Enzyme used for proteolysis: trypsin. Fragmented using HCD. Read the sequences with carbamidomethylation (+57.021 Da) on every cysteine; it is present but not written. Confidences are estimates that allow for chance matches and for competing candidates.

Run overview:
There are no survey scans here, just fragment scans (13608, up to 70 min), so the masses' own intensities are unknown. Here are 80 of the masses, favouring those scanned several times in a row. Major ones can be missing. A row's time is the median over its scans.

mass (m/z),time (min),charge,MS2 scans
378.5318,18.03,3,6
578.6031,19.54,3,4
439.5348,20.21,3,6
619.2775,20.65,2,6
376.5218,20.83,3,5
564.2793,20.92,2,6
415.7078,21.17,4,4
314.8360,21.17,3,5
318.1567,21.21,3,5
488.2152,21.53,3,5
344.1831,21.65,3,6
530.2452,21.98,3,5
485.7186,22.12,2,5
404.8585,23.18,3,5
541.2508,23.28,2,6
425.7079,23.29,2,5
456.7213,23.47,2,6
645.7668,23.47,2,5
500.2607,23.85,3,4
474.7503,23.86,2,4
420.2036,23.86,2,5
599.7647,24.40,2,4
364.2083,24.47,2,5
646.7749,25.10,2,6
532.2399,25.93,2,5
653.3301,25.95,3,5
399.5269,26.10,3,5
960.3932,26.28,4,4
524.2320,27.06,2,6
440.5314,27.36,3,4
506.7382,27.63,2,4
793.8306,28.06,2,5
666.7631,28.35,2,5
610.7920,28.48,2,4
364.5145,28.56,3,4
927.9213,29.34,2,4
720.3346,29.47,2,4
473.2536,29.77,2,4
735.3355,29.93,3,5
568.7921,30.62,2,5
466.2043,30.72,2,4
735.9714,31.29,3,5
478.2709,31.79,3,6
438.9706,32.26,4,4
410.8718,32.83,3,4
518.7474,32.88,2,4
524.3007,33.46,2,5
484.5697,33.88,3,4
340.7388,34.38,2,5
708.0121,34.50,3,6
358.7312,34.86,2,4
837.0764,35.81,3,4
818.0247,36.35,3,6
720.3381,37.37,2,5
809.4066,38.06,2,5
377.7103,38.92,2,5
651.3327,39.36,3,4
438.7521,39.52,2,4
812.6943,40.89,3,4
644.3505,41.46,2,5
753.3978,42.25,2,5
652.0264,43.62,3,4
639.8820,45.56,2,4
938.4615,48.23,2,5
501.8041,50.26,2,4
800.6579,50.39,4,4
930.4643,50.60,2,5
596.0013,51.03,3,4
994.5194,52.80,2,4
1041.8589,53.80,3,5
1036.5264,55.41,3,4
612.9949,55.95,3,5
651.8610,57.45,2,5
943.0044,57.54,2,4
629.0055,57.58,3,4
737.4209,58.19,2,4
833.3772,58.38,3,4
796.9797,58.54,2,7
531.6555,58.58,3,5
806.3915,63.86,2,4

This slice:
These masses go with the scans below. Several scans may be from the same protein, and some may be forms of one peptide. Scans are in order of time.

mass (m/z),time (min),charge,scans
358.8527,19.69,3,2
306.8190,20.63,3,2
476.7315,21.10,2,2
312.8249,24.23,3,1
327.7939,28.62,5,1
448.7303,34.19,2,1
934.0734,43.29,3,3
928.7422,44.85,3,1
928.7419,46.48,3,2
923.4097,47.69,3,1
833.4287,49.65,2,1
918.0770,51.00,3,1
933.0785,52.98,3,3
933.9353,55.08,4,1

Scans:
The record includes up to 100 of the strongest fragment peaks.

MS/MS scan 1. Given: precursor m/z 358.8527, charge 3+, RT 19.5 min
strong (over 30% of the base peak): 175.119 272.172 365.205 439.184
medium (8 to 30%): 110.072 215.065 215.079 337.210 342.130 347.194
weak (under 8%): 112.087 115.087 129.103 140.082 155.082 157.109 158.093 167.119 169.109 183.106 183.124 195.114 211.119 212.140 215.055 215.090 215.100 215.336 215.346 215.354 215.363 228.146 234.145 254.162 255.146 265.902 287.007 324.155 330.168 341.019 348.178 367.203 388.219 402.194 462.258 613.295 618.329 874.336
Matches:
1) RAHPPEDPR - 99%
From: Zinc finger protein ubi-d4 (DPF2, Q92785, Homo sapiens)
Assignments: 175.119 (y(1)), 272.172 (y(2)), 613.295 (y(5)), 228.146 (b(2)), 365.205 (b(3)), 183.106 (b(3)++), 462.258 (b(4)), 402.194 (b(7)++), 157.109 (y(1)-H2O), 158.093 (y(1)-NH3), 254.162 (y(2)-H2O), 255.146 (y(2)-NH3), 211.119 (b(2)-NH3), 347.194 (b(3)-H2O), 348.178 (b(3)-NH3), 337.210 (a(3)), 167.119 (internal PP-CO), 195.114 (internal PP), 324.155 (internal PPE), 342.130 (internal PED), 439.184 (internal PPED), 110.072 (imm. H), 112.087 (imm. R-NH3)

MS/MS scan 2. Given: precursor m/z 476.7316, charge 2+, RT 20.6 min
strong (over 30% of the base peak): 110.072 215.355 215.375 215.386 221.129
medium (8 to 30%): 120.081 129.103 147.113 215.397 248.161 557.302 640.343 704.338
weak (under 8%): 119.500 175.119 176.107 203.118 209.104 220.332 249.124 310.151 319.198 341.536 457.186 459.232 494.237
Matches:
1) TFM(ox)THATK - 99%
From: Cleavage and polyadenylation specificity factor subunit 3 (CPSF3, Q9UKF6, Homo sapiens)
Assignments: 147.113 (y(1)), 248.161 (y(2)), 319.198 (y(3)), 557.302 (y(5)), 704.338 (y(6)), 249.124 (b(2)), 129.103 (y(1)-H2O), 640.343 (y(6)-CH4SO), 221.129 (a(2)), 209.104 (internal HA), 310.151 (internal THA), 457.186 (internal M(ox)THA), 110.072 (imm. H), 120.081 (imm. F)

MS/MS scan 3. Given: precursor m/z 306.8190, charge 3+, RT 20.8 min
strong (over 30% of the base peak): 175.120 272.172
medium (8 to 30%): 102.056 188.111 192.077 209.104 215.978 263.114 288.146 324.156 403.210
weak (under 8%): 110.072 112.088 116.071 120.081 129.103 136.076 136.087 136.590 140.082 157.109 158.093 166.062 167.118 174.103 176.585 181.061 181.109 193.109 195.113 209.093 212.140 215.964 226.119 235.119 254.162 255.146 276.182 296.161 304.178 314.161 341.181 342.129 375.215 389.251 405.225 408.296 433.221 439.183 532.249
Against scan 1, this peptide measures about 156.10 Da lighter. Shared peaks include scan 1's y(1) and y(2). Moved by the same mass: that scan's b(3) to 209.104 (b(2) here).
Matches:
1) AHPPEDPR - 98%
From: Zinc finger protein ubi-d4 (DPF2, Q92785, Homo sapiens)
Assignments: 175.120 (y(1)), 272.172 (y(2)), 136.590 (y(2)++), 209.104 (b(2)), 403.210 (b(4)), 532.249 (b(5)), 157.109 (y(1)-H2O), 158.093 (y(1)-NH3), 254.162 (y(2)-H2O), 255.146 (y(2)-NH3), 288.146 (b(3)-H2O), 181.109 (a(2)), 375.215 (a(4)), 167.118 (internal PP-CO), 195.113 (internal PP), 235.119 (internal HP), 324.156 (internal PPE), 342.129 (internal PED), 439.183 (internal PPED), 102.056 (imm. E), 110.072 (imm. H), 112.088 (imm. R-NH3)

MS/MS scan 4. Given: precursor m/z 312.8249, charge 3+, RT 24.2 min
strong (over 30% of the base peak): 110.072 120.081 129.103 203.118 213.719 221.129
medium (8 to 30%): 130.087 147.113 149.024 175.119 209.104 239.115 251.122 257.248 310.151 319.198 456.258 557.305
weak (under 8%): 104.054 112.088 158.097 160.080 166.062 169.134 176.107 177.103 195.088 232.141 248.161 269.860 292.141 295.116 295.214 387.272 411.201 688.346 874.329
Compared with scan 2, the neutral mass is about 16.00 Da lighter. Recurring here: scan 2's y(1), y(2), y(3) and y(5). Shifted by that mass: that scan's y(6) to 688.346.
Matches:
1) TFMTHATK - 99%
From: Cleavage and polyadenylation specificity factor subunit 3 (CPSF3, Q9UKF6, Homo sapiens)
Assignments: 147.113 (y(1)), 248.161 (y(2)), 319.198 (y(3)), 456.258 (y(4)), 557.305 (y(5)), 688.346 (y(6)), 129.103 (y(1)-H2O), 130.087 (y(1)-NH3), 221.129 (a(2)), 209.104 (internal HA), 239.115 (internal TH), 292.141 (internal THA-H2O), 310.151 (internal THA), 411.201 (internal THAT), 104.054 (imm. M), 110.072 (imm. H), 120.081 (imm. F)

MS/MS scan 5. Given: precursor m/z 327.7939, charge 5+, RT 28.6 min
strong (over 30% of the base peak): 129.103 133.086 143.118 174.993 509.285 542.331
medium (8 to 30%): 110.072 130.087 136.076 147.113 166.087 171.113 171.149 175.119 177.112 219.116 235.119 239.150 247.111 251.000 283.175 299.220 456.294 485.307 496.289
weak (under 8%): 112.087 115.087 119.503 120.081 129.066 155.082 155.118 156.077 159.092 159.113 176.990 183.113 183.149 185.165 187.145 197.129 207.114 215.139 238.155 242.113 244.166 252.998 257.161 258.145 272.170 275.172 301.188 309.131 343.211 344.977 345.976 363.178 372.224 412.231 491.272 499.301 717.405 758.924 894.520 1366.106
Matches:
1) GLVM(ox)VKPGSIKPHQK - 99%
From: Elongation factor Tu, mitochondrial (TUFM, P49411, Homo sapiens)
Assignments: 147.113 (y(1)), 275.172 (y(2)), 412.231 (y(3)), 509.285 (y(4)), 894.520 (y(8)), 496.289 (y(9)++), 171.113 (b(2)), 129.103 (y(1)-H2O), 130.087 (y(1)-NH3), 257.161 (y(2)-H2O), 258.145 (y(2)-NH3), 491.272 (b(10)-NH3++), 143.118 (a(2)), 242.113 (internal PGS), 283.175 (internal KPG), 363.178 (internal PHQ), 110.072 (imm. H)

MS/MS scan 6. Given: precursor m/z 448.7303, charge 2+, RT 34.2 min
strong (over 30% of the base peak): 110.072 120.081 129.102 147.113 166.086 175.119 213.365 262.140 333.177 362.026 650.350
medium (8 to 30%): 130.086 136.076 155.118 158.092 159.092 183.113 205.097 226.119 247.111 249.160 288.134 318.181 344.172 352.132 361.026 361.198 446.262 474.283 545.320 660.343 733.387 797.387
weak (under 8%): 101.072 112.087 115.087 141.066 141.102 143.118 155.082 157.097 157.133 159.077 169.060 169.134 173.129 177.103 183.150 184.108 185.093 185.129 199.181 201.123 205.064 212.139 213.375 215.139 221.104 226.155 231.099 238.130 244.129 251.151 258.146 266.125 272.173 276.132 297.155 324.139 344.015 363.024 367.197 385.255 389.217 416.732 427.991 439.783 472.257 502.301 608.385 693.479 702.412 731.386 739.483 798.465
Matches:
1) VM(ox)GFLADK - 99%
From: Cleavage and polyadenylation specificity factor subunit 3 (CPSF3, Q9UKF6, Homo sapiens)
Assignments: 147.113 (y(1)), 262.140 (y(2)), 333.177 (y(3)), 446.262 (y(4)), 650.350 (y(6)), 797.387 (y(7)), 247.111 (b(2)), 129.102 (y(1)-H2O), 130.086 (y(1)-NH3), 244.129 (y(2)-H2O), 733.387 (y(7)-CH4SO), 183.113 (b(2)-CH4SO), 416.732 (prec-CH4SO++), 318.181 (internal GFL), 352.132 (internal M(ox)GF), 389.217 (internal GFLA), 120.081 (imm. F)

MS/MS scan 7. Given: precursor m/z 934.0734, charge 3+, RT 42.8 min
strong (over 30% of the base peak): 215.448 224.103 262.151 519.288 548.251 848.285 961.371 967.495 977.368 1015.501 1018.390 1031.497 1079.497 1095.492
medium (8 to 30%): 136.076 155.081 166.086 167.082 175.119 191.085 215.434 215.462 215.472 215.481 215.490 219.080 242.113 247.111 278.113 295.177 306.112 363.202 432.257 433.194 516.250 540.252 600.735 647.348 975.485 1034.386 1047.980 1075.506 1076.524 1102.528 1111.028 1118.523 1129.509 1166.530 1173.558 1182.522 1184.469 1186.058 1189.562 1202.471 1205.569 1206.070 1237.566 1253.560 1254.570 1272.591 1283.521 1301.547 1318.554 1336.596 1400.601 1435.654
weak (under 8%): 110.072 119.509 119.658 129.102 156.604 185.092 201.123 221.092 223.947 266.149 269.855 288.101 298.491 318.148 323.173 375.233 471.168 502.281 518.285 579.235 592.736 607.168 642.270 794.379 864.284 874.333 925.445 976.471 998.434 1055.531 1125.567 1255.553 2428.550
Matches:
1) SMDHFDDIGPSVVM(ox)ASPGMM(diox)QSGLSR - 55%
2) SMDHFDDIGPSVVM(ox)ASPGM(diox)MQSGLSR - 35%
From: Cleavage and polyadenylation specificity factor subunit 3 (CPSF3, Q9UKF6, Homo sapiens)
Assignments, assuming the first: 175.119 (y(1)), 262.151 (y(2)), 375.233 (y(3)), 432.257 (y(4)), 519.288 (y(5)), 647.348 (y(6)), 998.434 (y(9)), 1095.492 (y(10)), 548.251 (y(10)++), 1182.522 (y(11)), 1253.560 (y(12)), 219.080 (b(2)), 471.168 (b(4)), 848.285 (b(7)), 961.371 (b(8)), 1018.390 (b(9)), 1202.471 (b(11)), 1301.547 (b(12)), 1400.601 (b(13)), 1336.596 (y(13)-CH4SO), 1184.469 (b(11)-H2O), 592.736 (b(11)-H2O++), 1283.521 (b(12)-H2O), 642.270 (b(12)-H2O++), 191.085 (a(2)), 306.112 (a(3)), 224.103 (internal GPS-H2O), 242.113 (internal GPS), 318.148 (internal VM(ox)A), 110.072 (imm. H), 1254.570 (y(12) isotope)

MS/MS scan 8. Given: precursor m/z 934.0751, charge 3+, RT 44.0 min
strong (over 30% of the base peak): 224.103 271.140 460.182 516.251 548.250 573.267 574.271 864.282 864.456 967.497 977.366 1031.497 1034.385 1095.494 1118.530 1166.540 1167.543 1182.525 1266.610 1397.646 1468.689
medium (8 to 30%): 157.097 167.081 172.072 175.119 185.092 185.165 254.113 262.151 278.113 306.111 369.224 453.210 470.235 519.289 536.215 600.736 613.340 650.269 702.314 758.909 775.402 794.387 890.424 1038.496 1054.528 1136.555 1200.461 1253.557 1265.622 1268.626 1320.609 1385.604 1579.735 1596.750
Matches:
1) SM(ox)DHFDDIGPSVVMASPGMM(diox)QSGLSR - 20%
2) SM(ox)DHFDDIGPSVVMASPGM(diox)MQSGLSR - 15%
3) something else - 65%
From: Cleavage and polyadenylation specificity factor subunit 3 (CPSF3, Q9UKF6, Homo sapiens), if the peptide is right
Assignments, assuming the first: 175.119 (y(1)), 262.151 (y(2)), 519.289 (y(5)), 1095.494 (y(10)), 548.250 (y(10)++), 1182.525 (y(11)), 1253.557 (y(12)), 864.282 (b(7)), 977.366 (b(8)), 1034.385 (b(9)), 1200.461 (b(11)-H2O), 600.736 (b(11)-H2O++), 650.269 (b(12)-H2O++)

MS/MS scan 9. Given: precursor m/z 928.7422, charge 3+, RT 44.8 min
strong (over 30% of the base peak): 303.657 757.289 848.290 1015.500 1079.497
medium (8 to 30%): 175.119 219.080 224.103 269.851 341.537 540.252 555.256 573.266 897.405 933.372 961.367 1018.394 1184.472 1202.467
Matches:
1) SMDHFDDIGPSVVM(ox)ASPGMM(ox)QSGLSR - 50%
2) SMDHFDDIGPSVVM(ox)ASPGM(ox)MQSGLSR - 40%
From: Cleavage and polyadenylation specificity factor subunit 3 (CPSF3, Q9UKF6, Homo sapiens)
Assignments, assuming the first: 175.119 (y(1)), 1079.497 (y(10)), 540.252 (y(10)++), 219.080 (b(2)), 848.290 (b(7)), 961.367 (b(8)), 1018.394 (b(9)), 1015.500 (y(10)-CH4SO), 1184.472 (b(11)-H2O), 933.372 (a(8))

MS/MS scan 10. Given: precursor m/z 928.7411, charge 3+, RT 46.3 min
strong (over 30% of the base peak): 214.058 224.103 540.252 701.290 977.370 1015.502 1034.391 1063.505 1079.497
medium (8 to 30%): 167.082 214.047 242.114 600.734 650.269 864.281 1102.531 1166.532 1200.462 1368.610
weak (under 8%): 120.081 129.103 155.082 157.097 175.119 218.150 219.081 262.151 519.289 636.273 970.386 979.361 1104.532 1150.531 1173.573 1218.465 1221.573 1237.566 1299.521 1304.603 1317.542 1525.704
Matches:
1) SM(ox)DHFDDIGPSVVMASPGMM(ox)QSGLSR - 50%
2) SM(ox)DHFDDIGPSVVMASPGM(ox)MQSGLSR - 40%
From: Cleavage and polyadenylation specificity factor subunit 3 (CPSF3, Q9UKF6, Homo sapiens)
Assignments, assuming the first: 175.119 (y(1)), 262.151 (y(2)), 519.289 (y(5)), 1079.497 (y(10)), 540.252 (y(10)++), 1166.532 (y(11)), 1237.566 (y(12)), 1368.610 (y(13)), 864.281 (b(7)), 977.370 (b(8)), 1034.391 (b(9)), 1218.465 (b(11)), 1317.542 (b(12)), 1015.502 (y(10)-CH4SO), 1102.531 (y(11)-CH4SO), 1173.573 (y(12)-CH4SO), 1304.603 (y(13)-CH4SO), 970.386 (b(9)-CH4SO), 1200.462 (b(11)-H2O), 600.734 (b(11)-H2O++), 1299.521 (b(12)-H2O), 650.269 (b(12)-H2O++), 155.082 (internal GP), 224.103 (internal GPS-H2O), 242.114 (internal GPS), 120.081 (imm. F)

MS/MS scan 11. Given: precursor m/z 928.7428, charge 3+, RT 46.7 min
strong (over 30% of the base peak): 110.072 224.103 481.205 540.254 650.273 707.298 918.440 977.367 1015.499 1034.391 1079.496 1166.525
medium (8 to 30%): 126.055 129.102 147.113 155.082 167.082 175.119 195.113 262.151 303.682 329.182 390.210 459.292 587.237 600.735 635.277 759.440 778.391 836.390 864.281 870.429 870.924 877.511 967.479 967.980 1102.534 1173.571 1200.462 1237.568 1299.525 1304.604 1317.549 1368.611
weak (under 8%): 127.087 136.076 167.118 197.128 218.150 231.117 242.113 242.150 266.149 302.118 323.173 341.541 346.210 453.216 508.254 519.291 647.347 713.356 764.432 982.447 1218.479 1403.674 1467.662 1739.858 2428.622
Matches:
1) SM(ox)DHFDDIGPSVVMASPGM(ox)MQSGLSR - 95%
From: Cleavage and polyadenylation specificity factor subunit 3 (CPSF3, Q9UKF6, Homo sapiens)
Assignments: 175.119 (y(1)), 262.151 (y(2)), 519.291 (y(5)), 647.347 (y(6)), 778.391 (y(7)), 982.447 (y(9)), 1079.496 (y(10)), 540.254 (y(10)++), 1166.525 (y(11)), 1237.568 (y(12)), 1368.611 (y(13)), 1467.662 (y(14)), 864.281 (b(7)), 977.367 (b(8)), 1034.391 (b(9)), 1218.479 (b(11)), 1317.549 (b(12)), 1015.499 (y(10)-CH4SO), 508.254 (y(10)-CH4SO++), 1102.534 (y(11)-CH4SO), 1173.571 (y(12)-CH4SO), 1304.604 (y(13)-CH4SO), 1403.674 (y(14)-CH4SO), 1200.462 (b(11)-H2O), 600.735 (b(11)-H2O++), 1299.525 (b(12)-H2O), 650.273 (b(12)-H2O++), 127.087 (internal GP-CO), 155.082 (internal GP), 224.103 (internal GPS-H2O), 231.117 (internal VM), 242.113 (internal GPS), 302.118 (internal PGM(ox)), 110.072 (imm. H)

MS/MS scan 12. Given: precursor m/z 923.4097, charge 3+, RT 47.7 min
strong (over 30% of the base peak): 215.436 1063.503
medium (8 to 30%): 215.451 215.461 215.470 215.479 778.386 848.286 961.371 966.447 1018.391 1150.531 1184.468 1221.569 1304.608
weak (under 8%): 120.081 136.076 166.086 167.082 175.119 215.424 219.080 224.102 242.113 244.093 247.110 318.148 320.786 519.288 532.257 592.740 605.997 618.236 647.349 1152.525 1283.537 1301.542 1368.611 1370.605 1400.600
Against scan 11, the neutral mass is about 16.00 Da lighter. Recurring here: scan 11's y(1), y(5), y(6), y(7) and y(13). Moved by the same mass: scan 11's b(7) to 848.286, b(8) to 961.371, b(9) to 1018.391, b(12) to 1301.542, y(9) to 966.447.
Matches:
1) SMDHFDDIGPSVVM(ox)ASPGMMQSGLSR - 99%
From: Cleavage and polyadenylation specificity factor subunit 3 (CPSF3, Q9UKF6, Homo sapiens)
Assignments: 175.119 (y(1)), 519.288 (y(5)), 647.349 (y(6)), 778.386 (y(7)), 966.447 (y(9)), 1063.503 (y(10)), 532.257 (y(10)++), 1150.531 (y(11)), 1221.569 (y(12)), 1368.611 (y(13)), 219.080 (b(2)), 618.236 (b(5)), 848.286 (b(7)), 961.371 (b(8)), 1018.391 (b(9)), 1301.542 (b(12)), 1304.608 (y(13)-CH4SO), 1184.468 (b(11)-H2O), 592.740 (b(11)-H2O++), 1283.537 (b(12)-H2O), 224.102 (internal GPS-H2O), 242.113 (internal GPS), 247.110 (internal VM(ox)), 318.148 (internal VM(ox)A), 120.081 (imm. F)

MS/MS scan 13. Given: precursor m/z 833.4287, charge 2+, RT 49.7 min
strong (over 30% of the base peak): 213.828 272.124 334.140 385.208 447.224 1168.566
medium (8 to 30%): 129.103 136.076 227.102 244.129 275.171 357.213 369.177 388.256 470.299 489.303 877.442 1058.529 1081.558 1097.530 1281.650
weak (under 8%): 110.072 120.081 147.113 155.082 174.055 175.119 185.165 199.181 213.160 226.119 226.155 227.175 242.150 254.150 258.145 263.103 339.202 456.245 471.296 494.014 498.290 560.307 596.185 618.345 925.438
Matches:
1) N(deam)GVIIAGYCVEGTLAK - 95%
From: Cleavage and polyadenylation specificity factor subunit 3 (CPSF3, Q9UKF6, Homo sapiens)
Assignments: 147.113 (y(1)), 489.303 (y(5)), 618.345 (y(6)), 877.442 (y(8)), 1097.530 (y(10)), 1168.566 (y(11)), 1281.650 (y(12)), 272.124 (b(3)), 385.208 (b(4)), 498.290 (b(5)), 129.103 (y(1)-H2O), 471.296 (y(5)-H2O), 244.129 (a(3)), 357.213 (a(4)), 470.299 (a(5)), 185.165 (internal VI-CO), 199.181 (internal II-CO), 213.160 (internal VI), 227.175 (internal II), 242.150 (internal IAG), 136.076 (imm. Y)

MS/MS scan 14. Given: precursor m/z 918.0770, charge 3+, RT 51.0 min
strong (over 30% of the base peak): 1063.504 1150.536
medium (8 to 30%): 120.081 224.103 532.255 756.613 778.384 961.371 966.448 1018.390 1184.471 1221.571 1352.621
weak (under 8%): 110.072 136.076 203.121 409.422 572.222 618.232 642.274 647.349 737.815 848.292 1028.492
Against scan 12, this peptide measures about 16.00 Da lighter. The peaks in common include that scan's b(9), y(6), y(7), y(9), y(10), y(10)++, y(11) and y(12). Moved by the same mass: that scan's y(13) to 1352.621.
Matches:
1) SMDHFDDIGPSVVMASPGMMQSGLSR - 90%
From: Cleavage and polyadenylation specificity factor subunit 3 (CPSF3, Q9UKF6, Homo sapiens)
Assignments: 647.349 (y(6)), 778.384 (y(7)), 966.448 (y(9)), 1063.504 (y(10)), 532.255 (y(10)++), 1150.536 (y(11)), 1221.571 (y(12)), 1352.621 (y(13)), 618.232 (b(5)), 848.292 (b(7)), 961.371 (b(8)), 1018.390 (b(9)), 1184.471 (b(11)-H2O), 642.274 (b(12)-H2O++), 110.072 (imm. H), 120.081 (imm. F)

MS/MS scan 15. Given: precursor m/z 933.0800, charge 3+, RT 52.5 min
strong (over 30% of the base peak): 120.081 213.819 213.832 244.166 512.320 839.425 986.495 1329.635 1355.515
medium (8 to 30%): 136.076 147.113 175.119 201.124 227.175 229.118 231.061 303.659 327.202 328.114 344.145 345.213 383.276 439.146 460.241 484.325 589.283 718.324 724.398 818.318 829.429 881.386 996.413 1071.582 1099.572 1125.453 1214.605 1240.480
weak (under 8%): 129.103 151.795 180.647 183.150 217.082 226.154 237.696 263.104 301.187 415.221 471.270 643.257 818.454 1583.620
Matches:
1) RILEPDDFLDDLDDEDYEEDTPK - 99%
From: Zinc finger protein ubi-d4 (DPF2, Q92785, Homo sapiens)
Assignments: 147.113 (y(1)), 244.166 (y(2)), 345.213 (y(3)), 460.241 (y(4)), 589.283 (y(5)), 718.324 (y(6)), 881.386 (y(7)), 996.413 (y(8)), 1125.453 (y(9)), 1240.480 (y(10)), 1355.515 (y(11)), 1583.620 (y(13)), 383.276 (b(3)), 512.320 (b(4)), 724.398 (b(6)), 839.425 (b(7)), 986.495 (b(8)), 1099.572 (b(9)), 1214.605 (b(10)), 1329.635 (b(11)), 129.103 (y(1)-H2O), 226.154 (y(2)-H2O), 327.202 (y(3)-H2O), 484.325 (a(4)), 1071.582 (a(9)), 201.124 (internal LD-CO), 217.082 (internal DT), 227.175 (internal IL), 229.118 (internal LD), 231.061 (internal DD), 263.104 (internal DF), 328.114 (internal PDD), 344.145 (internal LDD), 120.081 (imm. F), 136.076 (imm. Y)

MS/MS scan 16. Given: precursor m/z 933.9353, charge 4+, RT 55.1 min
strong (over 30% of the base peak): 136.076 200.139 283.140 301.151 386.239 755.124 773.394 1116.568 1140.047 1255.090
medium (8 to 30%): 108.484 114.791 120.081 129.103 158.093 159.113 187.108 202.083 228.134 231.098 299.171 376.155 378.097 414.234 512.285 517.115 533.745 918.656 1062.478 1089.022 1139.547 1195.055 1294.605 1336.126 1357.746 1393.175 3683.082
Matches:
1) VSNISADDM(ox)LYTETDLEESMDKIETINFHEVK - 90%
From: Cleavage and polyadenylation specificity factor subunit 3 (CPSF3, Q9UKF6, Homo sapiens)
Assignments: 512.285 (y(4)), 773.394 (y(6)), 1116.568 (y(9)), 1357.746 (y(11)), 1089.022 (y(18)++), 1139.547 (y(19)++), 1336.126 (y(22)++), 187.108 (b(2)), 301.151 (b(3)), 414.234 (b(4)), 1062.478 (b(10)), 129.103 (y(1)-H2O), 1195.055 (y(20)-H2O++), 283.140 (b(3)-H2O), 159.113 (a(2)), 386.239 (a(4)), 200.139 (internal NI-CO), 202.083 (internal SN), 228.134 (internal NI), 231.098 (internal TE), 376.155 (internal DM(ox)L), 378.097 (internal DDM(ox)), 120.081 (imm. F), 136.076 (imm. Y), 1140.047 (y(19)++ isotope)

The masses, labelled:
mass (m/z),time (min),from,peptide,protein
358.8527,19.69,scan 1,RAHPPEDPR,DPF2
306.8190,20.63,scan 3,AHPPEDPR,DPF2
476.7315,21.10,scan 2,TFM(ox)THATK,CPSF3
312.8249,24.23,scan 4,TFMTHATK,CPSF3
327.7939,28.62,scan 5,GLVM(ox)VKPGSIKPHQK,TUFM
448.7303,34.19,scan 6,VM(ox)GFLADK,CPSF3
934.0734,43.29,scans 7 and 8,SMDHFDDIGPSVVM(ox)ASPGMM(diox)QSGLSR (site uncertain),CPSF3
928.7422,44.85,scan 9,SMDHFDDIGPSVVM(ox)ASPGMM(ox)QSGLSR (site uncertain),CPSF3
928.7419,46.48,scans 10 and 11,SM(ox)DHFDDIGPSVVMASPGM(ox)MQSGLSR,CPSF3
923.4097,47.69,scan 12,SMDHFDDIGPSVVM(ox)ASPGMMQSGLSR,CPSF3
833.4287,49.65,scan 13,N(deam)GVIIAGYCVEGTLAK,CPSF3
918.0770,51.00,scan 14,SMDHFDDIGPSVVMASPGMMQSGLSR,CPSF3
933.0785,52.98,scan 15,RILEPDDFLDDLDDEDYEEDTPK,DPF2
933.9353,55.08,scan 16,VSNISADDM(ox)LYTETDLEESMDKIETINFHEVK,CPSF3

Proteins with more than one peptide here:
- Scans 1, 3 and 15: 3 peptides of Zinc finger protein ubi-d4 (DPF2, Q92785, Homo sapiens). These scans cover residues 84-92 and 156-178 of its 391 residues.
- Scans 2, 4, 6, 7, 9, 10, 11, 12, 13, 14 and 16: 5 peptides of Cleavage and polyadenylation specificity factor subunit 3 (CPSF3, Q9UKF6, Homo sapiens). These scans cover residues 93-100, 113-144, 313-338, 350-365 and 466-473 of its 684 residues. Scan 8 may belong here too.